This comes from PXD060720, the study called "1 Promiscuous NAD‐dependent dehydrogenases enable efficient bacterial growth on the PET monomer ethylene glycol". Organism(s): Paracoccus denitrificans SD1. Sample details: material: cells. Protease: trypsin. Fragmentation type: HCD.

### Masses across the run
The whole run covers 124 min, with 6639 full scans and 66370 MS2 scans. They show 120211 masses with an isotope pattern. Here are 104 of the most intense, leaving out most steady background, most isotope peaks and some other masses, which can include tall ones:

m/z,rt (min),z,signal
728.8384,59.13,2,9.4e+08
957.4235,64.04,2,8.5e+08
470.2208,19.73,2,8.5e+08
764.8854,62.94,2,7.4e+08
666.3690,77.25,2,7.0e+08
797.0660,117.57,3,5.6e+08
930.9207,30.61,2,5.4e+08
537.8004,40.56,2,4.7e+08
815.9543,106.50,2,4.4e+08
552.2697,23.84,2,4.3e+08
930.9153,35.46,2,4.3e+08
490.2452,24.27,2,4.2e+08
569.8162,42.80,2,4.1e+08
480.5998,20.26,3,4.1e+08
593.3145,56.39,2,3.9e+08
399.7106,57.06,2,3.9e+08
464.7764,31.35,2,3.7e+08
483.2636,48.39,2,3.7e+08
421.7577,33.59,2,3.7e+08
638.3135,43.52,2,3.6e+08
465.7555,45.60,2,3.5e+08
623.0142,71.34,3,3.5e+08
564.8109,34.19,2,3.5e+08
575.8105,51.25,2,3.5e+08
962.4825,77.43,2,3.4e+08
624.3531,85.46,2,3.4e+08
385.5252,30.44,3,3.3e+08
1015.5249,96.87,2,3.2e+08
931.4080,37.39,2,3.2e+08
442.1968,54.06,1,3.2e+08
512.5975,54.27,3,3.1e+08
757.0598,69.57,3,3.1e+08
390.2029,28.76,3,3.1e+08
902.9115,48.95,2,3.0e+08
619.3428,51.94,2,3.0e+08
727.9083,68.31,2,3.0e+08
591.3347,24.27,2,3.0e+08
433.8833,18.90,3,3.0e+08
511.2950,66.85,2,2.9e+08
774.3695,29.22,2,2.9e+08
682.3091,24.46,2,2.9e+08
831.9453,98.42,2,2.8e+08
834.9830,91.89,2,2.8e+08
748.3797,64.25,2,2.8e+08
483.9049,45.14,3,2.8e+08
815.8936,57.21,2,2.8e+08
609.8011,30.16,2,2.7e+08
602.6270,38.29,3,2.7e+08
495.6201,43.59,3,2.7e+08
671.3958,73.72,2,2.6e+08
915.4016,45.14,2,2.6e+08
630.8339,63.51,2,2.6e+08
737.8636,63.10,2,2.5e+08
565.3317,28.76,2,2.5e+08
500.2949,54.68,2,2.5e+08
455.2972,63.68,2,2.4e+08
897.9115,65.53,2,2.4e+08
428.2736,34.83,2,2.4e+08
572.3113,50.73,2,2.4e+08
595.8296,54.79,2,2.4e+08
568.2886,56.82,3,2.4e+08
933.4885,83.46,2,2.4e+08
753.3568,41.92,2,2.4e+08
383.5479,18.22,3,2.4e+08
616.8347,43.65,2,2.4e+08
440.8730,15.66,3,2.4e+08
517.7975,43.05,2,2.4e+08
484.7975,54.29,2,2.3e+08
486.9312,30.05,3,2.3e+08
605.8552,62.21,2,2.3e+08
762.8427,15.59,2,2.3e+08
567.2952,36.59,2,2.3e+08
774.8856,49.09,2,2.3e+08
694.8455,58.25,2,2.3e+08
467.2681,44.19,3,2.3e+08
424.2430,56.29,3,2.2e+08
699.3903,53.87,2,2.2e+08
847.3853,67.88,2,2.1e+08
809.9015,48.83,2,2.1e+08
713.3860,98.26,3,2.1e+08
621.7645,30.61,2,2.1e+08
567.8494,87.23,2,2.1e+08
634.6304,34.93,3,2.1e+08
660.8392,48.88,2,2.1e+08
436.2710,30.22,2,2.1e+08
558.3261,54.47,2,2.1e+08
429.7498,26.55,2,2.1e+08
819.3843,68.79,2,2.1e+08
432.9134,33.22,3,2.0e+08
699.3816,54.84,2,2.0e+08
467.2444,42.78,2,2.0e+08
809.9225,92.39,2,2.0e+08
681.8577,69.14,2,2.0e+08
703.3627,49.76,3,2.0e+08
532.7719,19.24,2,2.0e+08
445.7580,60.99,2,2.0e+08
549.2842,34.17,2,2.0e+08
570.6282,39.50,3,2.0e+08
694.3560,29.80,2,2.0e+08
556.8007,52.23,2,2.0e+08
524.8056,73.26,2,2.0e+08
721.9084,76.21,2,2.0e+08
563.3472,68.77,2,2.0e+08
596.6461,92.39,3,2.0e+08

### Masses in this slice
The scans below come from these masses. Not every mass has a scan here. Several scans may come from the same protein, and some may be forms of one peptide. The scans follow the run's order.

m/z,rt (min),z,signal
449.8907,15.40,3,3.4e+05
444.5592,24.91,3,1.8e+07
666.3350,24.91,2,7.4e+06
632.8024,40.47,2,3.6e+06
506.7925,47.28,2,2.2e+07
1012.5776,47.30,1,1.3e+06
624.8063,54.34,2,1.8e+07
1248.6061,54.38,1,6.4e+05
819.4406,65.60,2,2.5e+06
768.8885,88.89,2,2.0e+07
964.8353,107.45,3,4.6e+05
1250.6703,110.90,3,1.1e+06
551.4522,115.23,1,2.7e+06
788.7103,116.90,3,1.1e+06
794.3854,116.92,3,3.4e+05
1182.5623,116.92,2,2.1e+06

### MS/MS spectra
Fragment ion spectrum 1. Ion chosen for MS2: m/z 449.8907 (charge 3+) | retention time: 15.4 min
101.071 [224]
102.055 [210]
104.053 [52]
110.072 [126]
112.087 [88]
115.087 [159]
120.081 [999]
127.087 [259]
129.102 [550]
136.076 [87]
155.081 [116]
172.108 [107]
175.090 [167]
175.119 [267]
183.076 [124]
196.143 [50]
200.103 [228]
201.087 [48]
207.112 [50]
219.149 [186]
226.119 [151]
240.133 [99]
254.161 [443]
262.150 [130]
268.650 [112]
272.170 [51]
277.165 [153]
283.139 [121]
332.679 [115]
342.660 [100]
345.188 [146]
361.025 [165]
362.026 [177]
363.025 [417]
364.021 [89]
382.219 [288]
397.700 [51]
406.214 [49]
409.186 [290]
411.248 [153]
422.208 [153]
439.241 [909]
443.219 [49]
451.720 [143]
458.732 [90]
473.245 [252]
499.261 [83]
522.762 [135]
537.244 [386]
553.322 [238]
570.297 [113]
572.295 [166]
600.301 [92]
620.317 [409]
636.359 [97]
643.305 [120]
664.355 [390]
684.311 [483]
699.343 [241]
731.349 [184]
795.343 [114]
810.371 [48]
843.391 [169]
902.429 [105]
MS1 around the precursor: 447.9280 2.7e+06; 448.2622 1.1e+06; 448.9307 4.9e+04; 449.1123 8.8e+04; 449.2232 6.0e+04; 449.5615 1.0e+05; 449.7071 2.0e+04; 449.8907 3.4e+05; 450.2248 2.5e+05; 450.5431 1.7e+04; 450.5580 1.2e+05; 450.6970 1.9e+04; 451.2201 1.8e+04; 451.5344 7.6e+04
Match: RPQGPQFQM(ox)SR - secure, 99%
Protein: Protein HflK (Pden_3670, A1B893)
Labelled peaks: 101.07 (Imm-Q), 104.05 (Imm-M), 112.09 (Imm-R-NH3), 120.08 (Imm-F), 127.09 (int GP-CO), 155.08 (int GP), 175.12 (y1+), 226.12 (int PQ), 254.16 (b2+), 262.15 (y2+), 268.65 (b5++), 283.14 (int PQG), 332.68 (b6++), 342.66 (y5++), 345.19 (y3-CH4SO+), 382.22 (b3+), 397.70 (b7-NH3++), 406.21 (b7++), 409.19 (y3+), 411.25 (a4+), 439.24 (b4+), 473.25 (y4-CH4SO+), 537.24 (y4+), 620.32 (y5-CH4SO+), 636.36 (a6+), 664.36 (b6+), 684.31 (y5+), 795.34 (y6-NH3+)

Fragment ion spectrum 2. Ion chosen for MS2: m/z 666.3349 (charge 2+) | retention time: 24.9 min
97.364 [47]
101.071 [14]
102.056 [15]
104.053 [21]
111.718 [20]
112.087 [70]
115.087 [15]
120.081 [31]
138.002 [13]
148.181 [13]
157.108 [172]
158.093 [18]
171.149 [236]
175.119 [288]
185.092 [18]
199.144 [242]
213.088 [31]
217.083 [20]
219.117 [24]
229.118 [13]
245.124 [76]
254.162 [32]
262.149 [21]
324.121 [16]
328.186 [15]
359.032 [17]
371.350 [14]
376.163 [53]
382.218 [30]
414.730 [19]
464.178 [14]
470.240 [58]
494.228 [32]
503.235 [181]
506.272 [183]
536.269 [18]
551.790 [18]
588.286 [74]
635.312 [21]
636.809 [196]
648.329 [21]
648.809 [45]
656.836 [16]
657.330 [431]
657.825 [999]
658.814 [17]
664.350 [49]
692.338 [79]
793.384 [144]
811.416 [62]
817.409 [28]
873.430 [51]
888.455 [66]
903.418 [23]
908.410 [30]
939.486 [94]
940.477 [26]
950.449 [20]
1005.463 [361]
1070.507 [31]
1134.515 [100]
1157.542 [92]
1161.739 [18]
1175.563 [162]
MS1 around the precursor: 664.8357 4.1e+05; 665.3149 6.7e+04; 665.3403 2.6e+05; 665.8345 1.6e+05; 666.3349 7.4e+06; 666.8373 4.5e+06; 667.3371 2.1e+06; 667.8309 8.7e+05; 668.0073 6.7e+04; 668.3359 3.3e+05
Relative to scan 1, the neutral mass is about 16.00 Da lighter. Shared peaks include scan 1's b2+, b3+, b6+, y1+ and y2+.
Match: RPQGPQFQMSR - secure, 99%
Protein: Protein HflK (Pden_3670, A1B893)
Labelled peaks: 101.07 (Imm-Q), 104.05 (Imm-M), 112.09 (Imm-R-NH3), 120.08 (Imm-F), 157.11 (y1-H2O+), 158.09 (y1-NH3+), 175.12 (y1+), 245.12 (y2-NH3+), 254.16 (b2+), 262.15 (y2+), 376.16 (y3-NH3+), 382.22 (b3+), 470.24 (b8++), 503.24 (y4-H2O+), 588.29 (y10++), 657.33 (prec-H2O++), 657.83 (prec-NH3++), 664.35 (b6+), 811.42 (b7+), 939.49 (b8+), 950.45 (y8+), 1070.51 (b9+), 1157.54 (b10+), 1175.56 (y10+)

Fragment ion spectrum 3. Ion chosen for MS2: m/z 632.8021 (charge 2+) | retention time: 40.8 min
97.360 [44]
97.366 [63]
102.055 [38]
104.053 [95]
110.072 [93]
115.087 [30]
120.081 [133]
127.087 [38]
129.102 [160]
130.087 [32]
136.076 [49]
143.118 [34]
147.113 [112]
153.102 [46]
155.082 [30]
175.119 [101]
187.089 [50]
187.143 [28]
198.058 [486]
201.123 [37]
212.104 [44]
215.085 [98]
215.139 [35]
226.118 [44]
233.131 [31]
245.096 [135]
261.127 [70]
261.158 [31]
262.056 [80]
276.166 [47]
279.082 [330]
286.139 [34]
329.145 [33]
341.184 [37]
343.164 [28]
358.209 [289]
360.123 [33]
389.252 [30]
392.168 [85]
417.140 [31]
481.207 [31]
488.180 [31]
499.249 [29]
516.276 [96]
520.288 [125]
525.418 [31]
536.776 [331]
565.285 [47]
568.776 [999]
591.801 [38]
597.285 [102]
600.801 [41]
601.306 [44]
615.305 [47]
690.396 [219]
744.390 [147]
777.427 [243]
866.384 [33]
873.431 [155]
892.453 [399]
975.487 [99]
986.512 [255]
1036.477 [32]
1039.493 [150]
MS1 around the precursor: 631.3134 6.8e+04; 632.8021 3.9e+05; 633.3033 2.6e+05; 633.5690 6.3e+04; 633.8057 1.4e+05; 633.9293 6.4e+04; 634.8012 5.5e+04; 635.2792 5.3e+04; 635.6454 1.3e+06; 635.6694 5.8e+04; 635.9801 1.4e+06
Match: AGPM(ox)DSGLMLTR - secure, 99%
Protein: Protein HflK (Pden_3670, A1B893)
Labelled peaks: 104.05 (Imm-M), 175.12 (y1+), 226.12 (b3+), 276.17 (y2+), 360.12 (int PM(ox)D), 389.25 (y3+), 417.14 (int GPM(ox)D), 488.18 (b5+), 520.29 (y4+), 536.78 (y10-CH4SO++), 565.29 (y11-CH4SO++), 568.78 (y10++), 597.29 (y11++), 600.80 (prec-CH4SO++), 601.31 (prec-CH4SO++ iso1), 690.40 (y6+), 777.43 (y7+), 892.45 (y8+), 975.49 (y9-CH4SO+), 1039.49 (y9+)

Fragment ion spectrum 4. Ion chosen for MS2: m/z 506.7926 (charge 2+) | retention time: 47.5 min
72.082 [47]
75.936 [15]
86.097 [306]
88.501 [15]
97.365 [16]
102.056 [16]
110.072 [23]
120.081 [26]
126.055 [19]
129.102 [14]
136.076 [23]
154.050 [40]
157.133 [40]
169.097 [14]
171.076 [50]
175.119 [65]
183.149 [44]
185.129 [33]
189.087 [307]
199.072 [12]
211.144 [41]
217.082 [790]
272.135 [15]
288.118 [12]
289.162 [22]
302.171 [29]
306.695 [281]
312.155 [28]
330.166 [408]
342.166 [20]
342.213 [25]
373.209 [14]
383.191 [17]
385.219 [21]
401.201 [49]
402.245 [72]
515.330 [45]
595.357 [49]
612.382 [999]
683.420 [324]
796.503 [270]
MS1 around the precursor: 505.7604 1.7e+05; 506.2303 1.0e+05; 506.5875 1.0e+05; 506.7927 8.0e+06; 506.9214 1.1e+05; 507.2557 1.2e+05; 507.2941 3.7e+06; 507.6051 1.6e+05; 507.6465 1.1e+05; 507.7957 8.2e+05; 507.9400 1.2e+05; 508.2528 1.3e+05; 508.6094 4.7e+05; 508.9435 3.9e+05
Match: SELAPILNR - secure, 99%
Protein: Protein HflK (Pden_3670, A1B893)
Labelled peaks: 86.10 (Imm-L/I), 102.06 (Imm-E), 157.13 (int LA-CO), 169.10 (int AP), 175.12 (y1+), 183.15 (int PI-CO), 185.13 (int LA), 189.09 (a2+), 199.07 (b2-H2O+), 211.14 (int PI), 217.08 (b2+), 272.14 (y2-NH3+), 289.16 (y2+), 302.17 (a3+), 306.70 (y5++), 312.16 (b3-H2O+), 330.17 (b3+), 342.21 (y6++), 373.21 (a4+), 383.19 (b4-H2O+), 385.22 (y3-NH3+), 401.20 (b4+), 402.25 (y3+), 515.33 (y4+), 595.36 (y5-NH3+), 612.38 (y5+), 683.42 (y6+), 796.50 (y7+)

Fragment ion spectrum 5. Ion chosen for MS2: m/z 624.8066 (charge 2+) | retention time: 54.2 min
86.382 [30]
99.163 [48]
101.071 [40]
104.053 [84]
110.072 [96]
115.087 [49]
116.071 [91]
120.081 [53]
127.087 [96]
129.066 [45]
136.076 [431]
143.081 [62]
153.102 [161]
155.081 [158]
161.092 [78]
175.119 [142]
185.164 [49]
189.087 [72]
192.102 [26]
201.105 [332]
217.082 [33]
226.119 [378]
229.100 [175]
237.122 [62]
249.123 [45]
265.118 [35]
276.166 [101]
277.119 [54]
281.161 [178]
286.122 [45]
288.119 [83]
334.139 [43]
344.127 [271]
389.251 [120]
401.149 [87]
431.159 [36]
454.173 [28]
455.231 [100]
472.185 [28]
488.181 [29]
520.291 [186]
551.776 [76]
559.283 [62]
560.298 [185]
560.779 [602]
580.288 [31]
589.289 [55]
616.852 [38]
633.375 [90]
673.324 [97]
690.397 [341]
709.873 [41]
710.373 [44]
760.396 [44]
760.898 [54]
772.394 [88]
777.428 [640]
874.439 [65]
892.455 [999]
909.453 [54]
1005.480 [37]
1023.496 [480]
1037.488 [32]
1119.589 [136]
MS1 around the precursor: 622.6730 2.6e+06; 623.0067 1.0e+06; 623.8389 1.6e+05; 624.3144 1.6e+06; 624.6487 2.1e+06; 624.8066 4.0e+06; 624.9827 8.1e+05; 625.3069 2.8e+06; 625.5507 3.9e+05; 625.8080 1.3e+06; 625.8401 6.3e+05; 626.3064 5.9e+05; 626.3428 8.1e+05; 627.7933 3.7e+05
Relative to scan 3, this peptide measures about 15.99 Da lighter. Shared peaks include scan 3's b3+, y1+, y2+, y3+, y4+, y6+, y7+ and y8+. Moved by the same mass, divided by the ion's charge: scan 3's b5+ to 472.19, y9+ to 1023.50, y10++ to 560.78, y11++ to 589.29.
Match: AGPMDSGLMLTR - secure, 99%
Protein: Protein HflK (Pden_3670, A1B893)
Labelled peaks: 101.07 (a2+), 104.05 (Imm-M), 127.09 (int GP-CO), 129.07 (b2+), 155.08 (int GP), 175.12 (y1+), 201.11 (int PM-CO), 226.12 (b3+), 229.10 (int PM), 276.17 (y2+), 286.12 (int GPM), 344.13 (int PMD), 389.25 (y3+), 401.15 (int GPMD), 431.16 (int PMDS), 454.17 (b5-H2O+), 472.19 (b5+), 488.18 (int PMDSG), 520.29 (y4+), 551.78 (y10-H2O++), 560.78 (y10++), 580.29 (y11-H2O++), 589.29 (y11++), 633.38 (y5+), 690.40 (y6+), 760.40 (y7-NH3+), 777.43 (y7+), 874.44 (y8-H2O+), 892.46 (y8+), 1005.48 (y9-H2O+), 1023.50 (y9+)
Likely co-fragmented peptide: STYTDALPLHVNPETGR [z=3] - 189.09 (b2+), 559.28 (y5+), 673.32 (y6+), 772.39 (y7+), 909.45 (y8+), 1119.59 (y10+)

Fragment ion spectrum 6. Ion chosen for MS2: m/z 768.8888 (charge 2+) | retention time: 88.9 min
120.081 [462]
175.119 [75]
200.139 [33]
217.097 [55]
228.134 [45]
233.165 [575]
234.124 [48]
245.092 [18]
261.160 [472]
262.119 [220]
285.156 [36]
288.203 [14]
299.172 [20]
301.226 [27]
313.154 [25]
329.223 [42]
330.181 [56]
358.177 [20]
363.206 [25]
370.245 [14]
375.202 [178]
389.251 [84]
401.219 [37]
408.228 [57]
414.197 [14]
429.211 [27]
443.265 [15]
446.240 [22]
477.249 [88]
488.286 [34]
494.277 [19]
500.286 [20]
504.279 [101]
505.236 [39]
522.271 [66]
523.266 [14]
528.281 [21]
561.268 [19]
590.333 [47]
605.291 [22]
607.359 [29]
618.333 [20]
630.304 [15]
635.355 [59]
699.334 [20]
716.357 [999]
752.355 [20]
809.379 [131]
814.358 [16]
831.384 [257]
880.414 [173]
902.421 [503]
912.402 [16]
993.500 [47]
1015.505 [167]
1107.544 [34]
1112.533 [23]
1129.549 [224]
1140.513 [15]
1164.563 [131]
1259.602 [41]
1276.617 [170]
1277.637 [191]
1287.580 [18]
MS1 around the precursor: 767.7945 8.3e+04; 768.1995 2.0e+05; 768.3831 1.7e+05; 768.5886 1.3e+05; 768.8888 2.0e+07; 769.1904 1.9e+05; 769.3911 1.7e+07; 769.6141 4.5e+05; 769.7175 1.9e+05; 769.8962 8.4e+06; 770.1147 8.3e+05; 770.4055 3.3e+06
Match: FLFNLADPDDTIR - secure, 99%
Protein: Protein HflK (Pden_3670, A1B893)
Labelled peaks: 120.08 (Imm-F), 175.12 (y1+), 200.14 (int NL-CO), 228.13 (int NL), 233.17 (a2+), 234.12 (int FN-CO), 261.16 (b2+), 262.12 (int FN), 288.20 (y2+), 299.17 (int NLA), 375.20 (int LFN), 389.25 (y3+), 408.23 (b3+), 414.20 (int NLAD), 446.24 (int FNLA), 488.29 (int LFNL), 494.28 (a4+), 504.28 (y4+), 522.27 (b4+), 607.36 (a5+), 618.33 (b5-NH3+), 630.30 (y11-NH3++), 635.36 (b5+), 699.33 (y6-NH3+), 716.36 (y6+), 814.36 (y7-NH3+), 831.38 (y7+), 902.42 (y8+), 1015.51 (y9+), 1129.55 (y10+), 1259.60 (y11-NH3+), 1276.62 (y11+)

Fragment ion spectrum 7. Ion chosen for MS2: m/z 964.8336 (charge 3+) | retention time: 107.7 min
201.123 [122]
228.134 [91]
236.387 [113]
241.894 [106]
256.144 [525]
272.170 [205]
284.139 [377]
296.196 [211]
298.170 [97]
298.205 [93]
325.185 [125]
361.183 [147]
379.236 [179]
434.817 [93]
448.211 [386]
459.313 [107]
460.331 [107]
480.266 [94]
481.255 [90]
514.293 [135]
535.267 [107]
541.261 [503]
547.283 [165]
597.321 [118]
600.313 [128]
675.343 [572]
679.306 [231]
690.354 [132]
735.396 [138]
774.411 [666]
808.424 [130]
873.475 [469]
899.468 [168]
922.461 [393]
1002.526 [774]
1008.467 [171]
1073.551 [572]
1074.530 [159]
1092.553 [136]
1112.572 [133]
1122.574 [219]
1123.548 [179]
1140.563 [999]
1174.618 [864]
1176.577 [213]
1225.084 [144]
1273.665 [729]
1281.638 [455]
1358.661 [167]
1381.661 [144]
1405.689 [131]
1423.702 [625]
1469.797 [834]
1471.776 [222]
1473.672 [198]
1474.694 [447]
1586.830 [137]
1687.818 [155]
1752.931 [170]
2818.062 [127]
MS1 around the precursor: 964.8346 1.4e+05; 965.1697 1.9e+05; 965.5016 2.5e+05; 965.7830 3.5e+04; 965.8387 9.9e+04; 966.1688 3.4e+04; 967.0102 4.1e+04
Match: PVGTGEPGLNFAPWPVVTAEVVQVSGER - secure, 99%
Protein: Protein HflK (Pden_3670, A1B893)
Labelled peaks: 201.12 (int VT), 228.13 (int LN), 256.14 (int PW-CO), 284.14 (int PW), 296.20 (int PVV), 361.18 (y3+), 448.21 (y4+), 541.26 (b6+), 547.28 (y5+), 597.32 (int PVVTAE), 600.31 (int PGLNFA), 675.34 (y6+), 735.40 (y14++), 774.41 (y7+), 808.42 (b9+), 873.48 (y8+), 922.46 (b10+), 1002.53 (y9+), 1073.55 (y10+), 1112.57 (a12+), 1122.57 (b12-H2O+), 1123.55 (b12-NH3+), 1140.56 (b12+), 1174.62 (y11+), 1273.67 (y12+), 1405.69 (b14-H2O+), 1423.70 (b14+), 1469.80 (y14+), 1752.93 (y16+)

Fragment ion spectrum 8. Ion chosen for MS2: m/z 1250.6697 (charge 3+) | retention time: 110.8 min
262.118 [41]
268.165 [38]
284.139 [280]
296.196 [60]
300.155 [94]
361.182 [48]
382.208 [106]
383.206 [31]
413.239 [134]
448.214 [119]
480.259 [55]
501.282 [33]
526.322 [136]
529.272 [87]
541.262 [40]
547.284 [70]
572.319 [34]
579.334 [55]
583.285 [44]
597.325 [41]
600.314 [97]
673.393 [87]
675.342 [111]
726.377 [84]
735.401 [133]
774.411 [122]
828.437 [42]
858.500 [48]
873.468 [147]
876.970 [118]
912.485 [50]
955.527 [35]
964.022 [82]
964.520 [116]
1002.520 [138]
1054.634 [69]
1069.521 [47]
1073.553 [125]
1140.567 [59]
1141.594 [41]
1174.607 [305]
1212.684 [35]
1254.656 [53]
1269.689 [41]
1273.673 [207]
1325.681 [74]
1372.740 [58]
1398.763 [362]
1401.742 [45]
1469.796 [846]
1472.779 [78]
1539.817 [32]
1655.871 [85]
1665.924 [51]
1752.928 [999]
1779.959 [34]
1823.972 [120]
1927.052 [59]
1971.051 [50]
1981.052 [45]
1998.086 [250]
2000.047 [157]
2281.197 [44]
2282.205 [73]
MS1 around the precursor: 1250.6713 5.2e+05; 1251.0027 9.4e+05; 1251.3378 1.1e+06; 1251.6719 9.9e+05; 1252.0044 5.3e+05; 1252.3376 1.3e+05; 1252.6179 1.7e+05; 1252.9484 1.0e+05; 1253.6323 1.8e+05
Compared with scan 7, the neutral mass is about 857.51 Da heavier. The peaks in common include scan 7's y7+, y9+, y10+, y11+, y12+, y14+, y14++ and y16+. Moved by the same mass: that scan's b6+ to 1398.76 (b14+ here), b9+ to 1665.92 (b17+ here), b10+ to 1779.96 (b18+ here), b14+ to 2281.20 (b22+ here).
Match: AVELLFGKPVGTGEPGLNFAPWPVVTAEVVQVSGER - secure, 99%
Protein: Protein HflK (Pden_3670, A1B893)
Labelled peaks: 262.12 (int NF), 268.17 (int PGL), 284.14 (int PW), 296.20 (int PVV), 300.16 (b3+), 361.18 (y3+), 382.21 (int PGLN), 383.21 (int WPV), 413.24 (b4+), 448.21 (y4+), 480.26 (int PWPV), 526.32 (b5+), 529.27 (y5-H2O+), 541.26 (int PVGTGE), 547.28 (y5+), 597.33 (int PVVTAE), 600.31 (int PGLNFA), 673.39 (b6+), 675.34 (y6+), 735.40 (y14++), 774.41 (y7+), 828.44 (y15++), 858.50 (b8+), 876.97 (y16++), 912.49 (y17++), 964.02 (b19++), 964.52 (b19++ iso1), 1002.52 (y9+), 1054.63 (b10+), 1073.55 (y10+), 1174.61 (y11+), 1273.67 (y12+), 1372.74 (y13+), 1398.76 (b14+), 1469.80 (y14+), 1655.87 (y15+), 1665.92 (b17+), 1752.93 (y16+), 1779.96 (b18+), 1823.97 (y17+), 1981.05 (b20-NH3+), 2281.20 (b22+), 2282.21 (b22+ iso1)

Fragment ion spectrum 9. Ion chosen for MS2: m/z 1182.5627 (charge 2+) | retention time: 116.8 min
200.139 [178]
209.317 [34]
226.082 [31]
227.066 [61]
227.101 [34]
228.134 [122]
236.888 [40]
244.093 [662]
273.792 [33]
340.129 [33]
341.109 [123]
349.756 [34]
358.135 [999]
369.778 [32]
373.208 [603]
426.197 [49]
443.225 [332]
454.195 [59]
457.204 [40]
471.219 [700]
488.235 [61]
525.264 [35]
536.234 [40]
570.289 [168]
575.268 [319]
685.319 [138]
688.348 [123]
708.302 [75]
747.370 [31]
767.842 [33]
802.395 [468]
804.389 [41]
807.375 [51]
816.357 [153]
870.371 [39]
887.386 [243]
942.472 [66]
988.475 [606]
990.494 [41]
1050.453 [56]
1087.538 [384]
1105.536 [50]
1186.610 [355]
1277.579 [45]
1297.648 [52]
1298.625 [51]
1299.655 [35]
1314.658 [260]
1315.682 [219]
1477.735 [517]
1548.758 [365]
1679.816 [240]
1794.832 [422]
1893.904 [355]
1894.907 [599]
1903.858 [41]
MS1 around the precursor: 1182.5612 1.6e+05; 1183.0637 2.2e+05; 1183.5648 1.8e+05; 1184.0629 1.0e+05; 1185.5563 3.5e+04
Match: DQNIVDMAYQVVWNISDPEK - secure, 99%
Protein: Protein HflK (Pden_3670, A1B893)
Labelled peaks: 200.14 (int NI-CO), 226.08 (b2-H2O+), 227.07 (b2-NH3+), 227.10 (int PE), 228.13 (int NI), 244.09 (b2+), 340.13 (b3-H2O+), 341.11 (b3-NH3+), 358.14 (b3+), 373.21 (y3+), 443.23 (a4+), 454.20 (b4-NH3+), 471.22 (b4+), 488.24 (y4+), 570.29 (b5+), 575.27 (y5+), 685.32 (b6+), 688.35 (y6+), 802.40 (y7+), 816.36 (b7+), 870.37 (b8-NH3+), 887.39 (b8+), 988.48 (y8+), 1050.45 (b9+), 1087.54 (y9+), 1186.61 (y10+), 1277.58 (b11+), 1297.65 (y11-NH3+), 1314.66 (y11+), 1477.74 (y12+), 1548.76 (y13+), 1679.82 (y14+), 1794.83 (y15+), 1893.90 (y16+), 1894.91 (y16+ iso1)

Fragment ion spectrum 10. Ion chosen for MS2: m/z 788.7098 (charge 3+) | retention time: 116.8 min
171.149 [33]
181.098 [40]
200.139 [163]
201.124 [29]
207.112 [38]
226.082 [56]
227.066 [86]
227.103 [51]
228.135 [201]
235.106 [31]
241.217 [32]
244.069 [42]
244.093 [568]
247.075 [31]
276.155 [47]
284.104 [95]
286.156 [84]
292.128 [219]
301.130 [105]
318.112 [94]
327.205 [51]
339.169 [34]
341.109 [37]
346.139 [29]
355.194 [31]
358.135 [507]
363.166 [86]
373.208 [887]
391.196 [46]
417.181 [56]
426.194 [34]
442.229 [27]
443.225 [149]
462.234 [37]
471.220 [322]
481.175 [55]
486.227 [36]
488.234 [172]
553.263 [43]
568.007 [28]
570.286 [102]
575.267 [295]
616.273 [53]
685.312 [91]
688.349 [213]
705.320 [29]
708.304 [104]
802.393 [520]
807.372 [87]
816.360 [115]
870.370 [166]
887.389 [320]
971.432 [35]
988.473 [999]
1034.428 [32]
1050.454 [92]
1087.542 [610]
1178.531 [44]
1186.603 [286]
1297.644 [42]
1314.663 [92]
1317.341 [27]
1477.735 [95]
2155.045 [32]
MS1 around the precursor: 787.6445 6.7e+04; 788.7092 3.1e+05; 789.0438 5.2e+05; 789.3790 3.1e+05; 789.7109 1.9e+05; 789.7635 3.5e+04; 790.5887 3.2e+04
Same neutral mass as scan 9, at another charge and at about the same time. Shared peaks include that scan's y5+, y6+, y7+, y8+, y9+, y10+, y11+ and y12+.
Match: DQNIVDMAYQVVWNISDPEK - secure, 99%
Protein: Protein HflK (Pden_3670, A1B893)
Labelled peaks: 200.14 (int NI-CO), 201.12 (int IS), 207.11 (int AY-CO), 226.08 (b2-H2O+), 227.07 (b2-NH3+), 227.10 (int PE), 228.14 (int NI), 235.11 (int AY), 244.09 (b2+), 247.08 (int DM), 276.16 (y2+), 286.16 (int VW), 292.13 (int YQ), 301.13 (int WN), 318.11 (int DMA), 327.21 (int NIV), 341.11 (b3-NH3+), 355.19 (y3-H2O+), 358.14 (b3+), 363.17 (int AYQ), 373.21 (y3+), 391.20 (int YQV), 417.18 (int VDMA), 442.23 (int NIVD), 443.23 (a4+), 462.23 (int AYQV), 471.22 (b4+), 481.18 (int DMAY), 486.23 (y8-NH3++), 488.23 (y4+), 553.26 (b5-NH3+), 570.29 (b5+), 575.27 (y5+), 685.31 (b6+), 688.35 (y6+), 802.39 (y7+), 816.36 (b7+), 870.37 (b8-NH3+), 887.39 (b8+), 988.47 (y8+), 1050.45 (b9+), 1087.54 (y9+), 1186.60 (y10+), 1297.64 (y11-NH3+), 1314.66 (y11+), 1477.74 (y12+)

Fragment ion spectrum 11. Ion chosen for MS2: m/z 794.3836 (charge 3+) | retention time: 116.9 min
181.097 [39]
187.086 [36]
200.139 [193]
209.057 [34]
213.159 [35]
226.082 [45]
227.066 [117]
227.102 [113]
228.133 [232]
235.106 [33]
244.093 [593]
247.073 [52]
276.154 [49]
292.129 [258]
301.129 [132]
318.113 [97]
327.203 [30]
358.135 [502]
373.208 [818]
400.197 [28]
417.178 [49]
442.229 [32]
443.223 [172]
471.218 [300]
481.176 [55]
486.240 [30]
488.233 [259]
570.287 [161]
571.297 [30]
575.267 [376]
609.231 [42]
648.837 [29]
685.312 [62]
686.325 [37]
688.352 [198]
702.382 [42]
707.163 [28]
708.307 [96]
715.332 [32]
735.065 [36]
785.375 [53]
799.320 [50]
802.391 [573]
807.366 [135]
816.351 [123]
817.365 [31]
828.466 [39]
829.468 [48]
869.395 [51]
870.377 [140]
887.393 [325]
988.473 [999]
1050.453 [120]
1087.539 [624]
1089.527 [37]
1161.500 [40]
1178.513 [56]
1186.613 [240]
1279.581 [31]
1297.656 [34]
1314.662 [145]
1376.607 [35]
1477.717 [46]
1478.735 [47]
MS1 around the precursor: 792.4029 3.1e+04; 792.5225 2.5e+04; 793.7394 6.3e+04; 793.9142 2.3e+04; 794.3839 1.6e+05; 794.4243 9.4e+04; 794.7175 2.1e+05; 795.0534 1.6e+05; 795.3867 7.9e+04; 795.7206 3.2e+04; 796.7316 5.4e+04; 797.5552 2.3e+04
Match: DQNIVDM(ox)AYQVVWNISDPEK at M+1 - probable, 90%
Protein: Protein HflK (Pden_3670, A1B893)
Labelled peaks: 200.14 (int NI-CO), 213.16 (int IV), 226.08 (b2-H2O+), 227.07 (b2-NH3+), 227.10 (int PE), 228.13 (int NI), 235.11 (int AY), 244.09 (b2+), 276.15 (y2+), 292.13 (int YQ), 301.13 (int WN), 327.20 (int NIV), 358.14 (b3+), 373.21 (y3+), 400.20 (int VWN), 442.23 (int NIVD), 443.22 (a4+), 471.22 (b4+), 488.23 (y4+), 570.29 (b5+), 575.27 (y5+), 648.84 (y11-H2O++), 685.31 (b6+), 688.35 (y6+), 802.39 (y7+), 988.47 (y8+), 1087.54 (y9+), 1186.61 (y10+), 1314.66 (y11+), 1477.72 (y12+)

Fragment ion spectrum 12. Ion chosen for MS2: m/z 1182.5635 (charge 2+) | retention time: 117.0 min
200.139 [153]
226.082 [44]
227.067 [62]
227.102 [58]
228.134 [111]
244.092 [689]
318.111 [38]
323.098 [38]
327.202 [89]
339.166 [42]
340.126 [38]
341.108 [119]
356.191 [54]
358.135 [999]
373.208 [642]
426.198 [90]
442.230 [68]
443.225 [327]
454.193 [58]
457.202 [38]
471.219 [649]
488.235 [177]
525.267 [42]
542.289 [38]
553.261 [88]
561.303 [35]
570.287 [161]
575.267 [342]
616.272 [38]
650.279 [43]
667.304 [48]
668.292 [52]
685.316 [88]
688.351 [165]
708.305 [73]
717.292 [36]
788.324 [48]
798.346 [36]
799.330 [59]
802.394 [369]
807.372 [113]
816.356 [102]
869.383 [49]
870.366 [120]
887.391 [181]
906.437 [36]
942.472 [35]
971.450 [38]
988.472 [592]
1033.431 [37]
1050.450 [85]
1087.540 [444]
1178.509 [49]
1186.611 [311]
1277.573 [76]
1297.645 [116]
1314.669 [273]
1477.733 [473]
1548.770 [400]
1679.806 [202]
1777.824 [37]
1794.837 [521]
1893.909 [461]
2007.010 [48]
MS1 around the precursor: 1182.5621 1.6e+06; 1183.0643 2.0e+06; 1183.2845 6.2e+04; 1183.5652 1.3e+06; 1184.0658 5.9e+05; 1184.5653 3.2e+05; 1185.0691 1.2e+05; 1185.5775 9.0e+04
Same precursor as scan 9 and at about the same time. Recurring here: scan 9's y9+, y10+, y11+, y12+, y13+, y14+, y15+ and y16+.
Match: DQNIVDMAYQVVWNISDPEK - secure, 99%
Protein: Protein HflK (Pden_3670, A1B893)
Labelled peaks: 200.14 (int NI-CO), 226.08 (b2-H2O+), 227.07 (b2-NH3+), 227.10 (int PE), 228.13 (int NI), 244.09 (b2+), 318.11 (int DMA), 327.20 (int NIV), 340.13 (b3-H2O+), 341.11 (b3-NH3+), 356.19 (int QNI), 358.14 (b3+), 373.21 (y3+), 442.23 (int NIVD), 443.23 (a4+), 454.19 (b4-NH3+), 471.22 (b4+), 488.24 (y4+), 542.29 (a5+), 553.26 (b5-NH3+), 570.29 (b5+), 575.27 (y5+), 667.30 (b6-H2O+), 668.29 (b6-NH3+), 685.32 (b6+), 688.35 (y6+), 798.35 (b7-H2O+), 799.33 (b7-NH3+), 802.39 (y7+), 816.36 (b7+), 869.38 (b8-H2O+), 870.37 (b8-NH3+), 887.39 (b8+), 971.45 (y8-NH3+), 988.47 (y8+), 1033.43 (b9-NH3+), 1050.45 (b9+), 1087.54 (y9+), 1178.51 (b10+), 1186.61 (y10+), 1277.57 (b11+), 1297.65 (y11-NH3+), 1314.67 (y11+), 1477.73 (y12+), 1548.77 (y13+), 1679.81 (y14+), 1777.82 (y15-NH3+), 1794.84 (y15+), 1893.91 (y16+)

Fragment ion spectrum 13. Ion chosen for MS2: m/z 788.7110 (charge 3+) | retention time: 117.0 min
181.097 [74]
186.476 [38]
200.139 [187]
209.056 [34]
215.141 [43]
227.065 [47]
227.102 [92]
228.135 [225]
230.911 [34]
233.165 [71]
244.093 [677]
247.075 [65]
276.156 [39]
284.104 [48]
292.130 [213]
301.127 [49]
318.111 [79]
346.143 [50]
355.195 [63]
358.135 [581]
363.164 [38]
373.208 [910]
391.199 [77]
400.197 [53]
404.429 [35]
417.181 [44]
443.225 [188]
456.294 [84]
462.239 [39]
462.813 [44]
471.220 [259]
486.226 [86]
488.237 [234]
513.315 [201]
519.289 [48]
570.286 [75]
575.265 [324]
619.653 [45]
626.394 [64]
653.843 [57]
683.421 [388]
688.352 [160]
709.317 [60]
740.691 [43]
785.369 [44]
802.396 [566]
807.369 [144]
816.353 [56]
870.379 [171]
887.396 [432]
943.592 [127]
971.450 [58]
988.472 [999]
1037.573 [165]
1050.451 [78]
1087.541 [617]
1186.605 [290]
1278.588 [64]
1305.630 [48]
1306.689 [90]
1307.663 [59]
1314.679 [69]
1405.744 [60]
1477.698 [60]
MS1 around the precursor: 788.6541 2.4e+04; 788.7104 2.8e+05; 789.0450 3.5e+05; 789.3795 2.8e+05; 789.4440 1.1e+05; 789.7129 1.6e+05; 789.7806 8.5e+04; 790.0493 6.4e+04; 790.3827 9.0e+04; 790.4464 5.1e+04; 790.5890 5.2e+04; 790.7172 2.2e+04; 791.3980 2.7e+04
The same neutral mass as scan 9, in a different charge state and at about the same time. The peaks in common include that scan's y4+, y5+, y6+, y7+, y8+, y9+, y10+ and y11+.
Match: DQNIVDMAYQVVWNISDPEK - secure, 99%
Protein: Protein HflK (Pden_3670, A1B893)
Labelled peaks: 200.14 (int NI-CO), 227.07 (b2-NH3+), 227.10 (int PE), 228.14 (int NI), 244.09 (b2+), 247.08 (int DM), 276.16 (y2+), 292.13 (int YQ), 301.13 (int WN), 318.11 (int DMA), 346.14 (int VDM), 355.20 (y3-H2O+), 358.14 (b3+), 363.16 (int AYQ), 373.21 (y3+), 391.20 (int YQV), 400.20 (int VWN), 417.18 (int VDMA), 443.23 (a4+), 471.22 (b4+), 486.23 (y8-NH3++), 488.24 (y4+), 570.29 (b5+), 575.27 (y5+), 688.35 (y6+), 785.37 (y7-NH3+), 802.40 (y7+), 816.35 (b7+), 870.38 (b8-NH3+), 887.40 (b8+), 971.45 (y8-NH3+), 988.47 (y8+), 1050.45 (b9+), 1087.54 (y9+), 1186.61 (y10+), 1314.68 (y11+)

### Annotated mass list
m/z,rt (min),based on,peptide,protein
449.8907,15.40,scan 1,RPQGPQFQM(ox)SR,Protein HflK (A1B893)
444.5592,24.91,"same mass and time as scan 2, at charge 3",RPQGPQFQMSR,Protein HflK (A1B893)
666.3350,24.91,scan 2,RPQGPQFQMSR,Protein HflK (A1B893)
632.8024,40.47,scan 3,AGPM(ox)DSGLMLTR,Protein HflK (A1B893)
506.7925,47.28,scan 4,SELAPILNR,Protein HflK (A1B893)
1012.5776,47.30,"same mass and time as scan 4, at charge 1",SELAPILNR,Protein HflK (A1B893)
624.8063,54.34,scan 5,AGPMDSGLMLTR,Protein HflK (A1B893)
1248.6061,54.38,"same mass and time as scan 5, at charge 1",AGPMDSGLMLTR,Protein HflK (A1B893)
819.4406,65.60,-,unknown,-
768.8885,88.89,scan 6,FLFNLADPDDTIR,Protein HflK (A1B893)
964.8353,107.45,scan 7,PVGTGEPGLNFAPWPVVTAEVVQVSGER,Protein HflK (A1B893)
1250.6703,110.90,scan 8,AVELLFGKPVGTGEPGLNFAPWPVVTAEVVQVSGER,Protein HflK (A1B893)
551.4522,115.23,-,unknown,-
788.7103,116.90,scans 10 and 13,DQNIVDMAYQVVWNISDPEK,Protein HflK (A1B893)
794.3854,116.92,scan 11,DQNIVDM(ox)AYQVVWNISDPEK at M+1,Protein HflK (A1B893)
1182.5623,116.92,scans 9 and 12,DQNIVDMAYQVVWNISDPEK,Protein HflK (A1B893)

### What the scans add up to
- Scans 1, 2, 3, 4, 5, 6, 7, 8, 9, 10, 11, 12 and 13: 7 peptides of Protein HflK (Pden_3670, A1B893). These scans cover residues 83-93, 121-156, 165-209 and 223-231 of its 399 residues.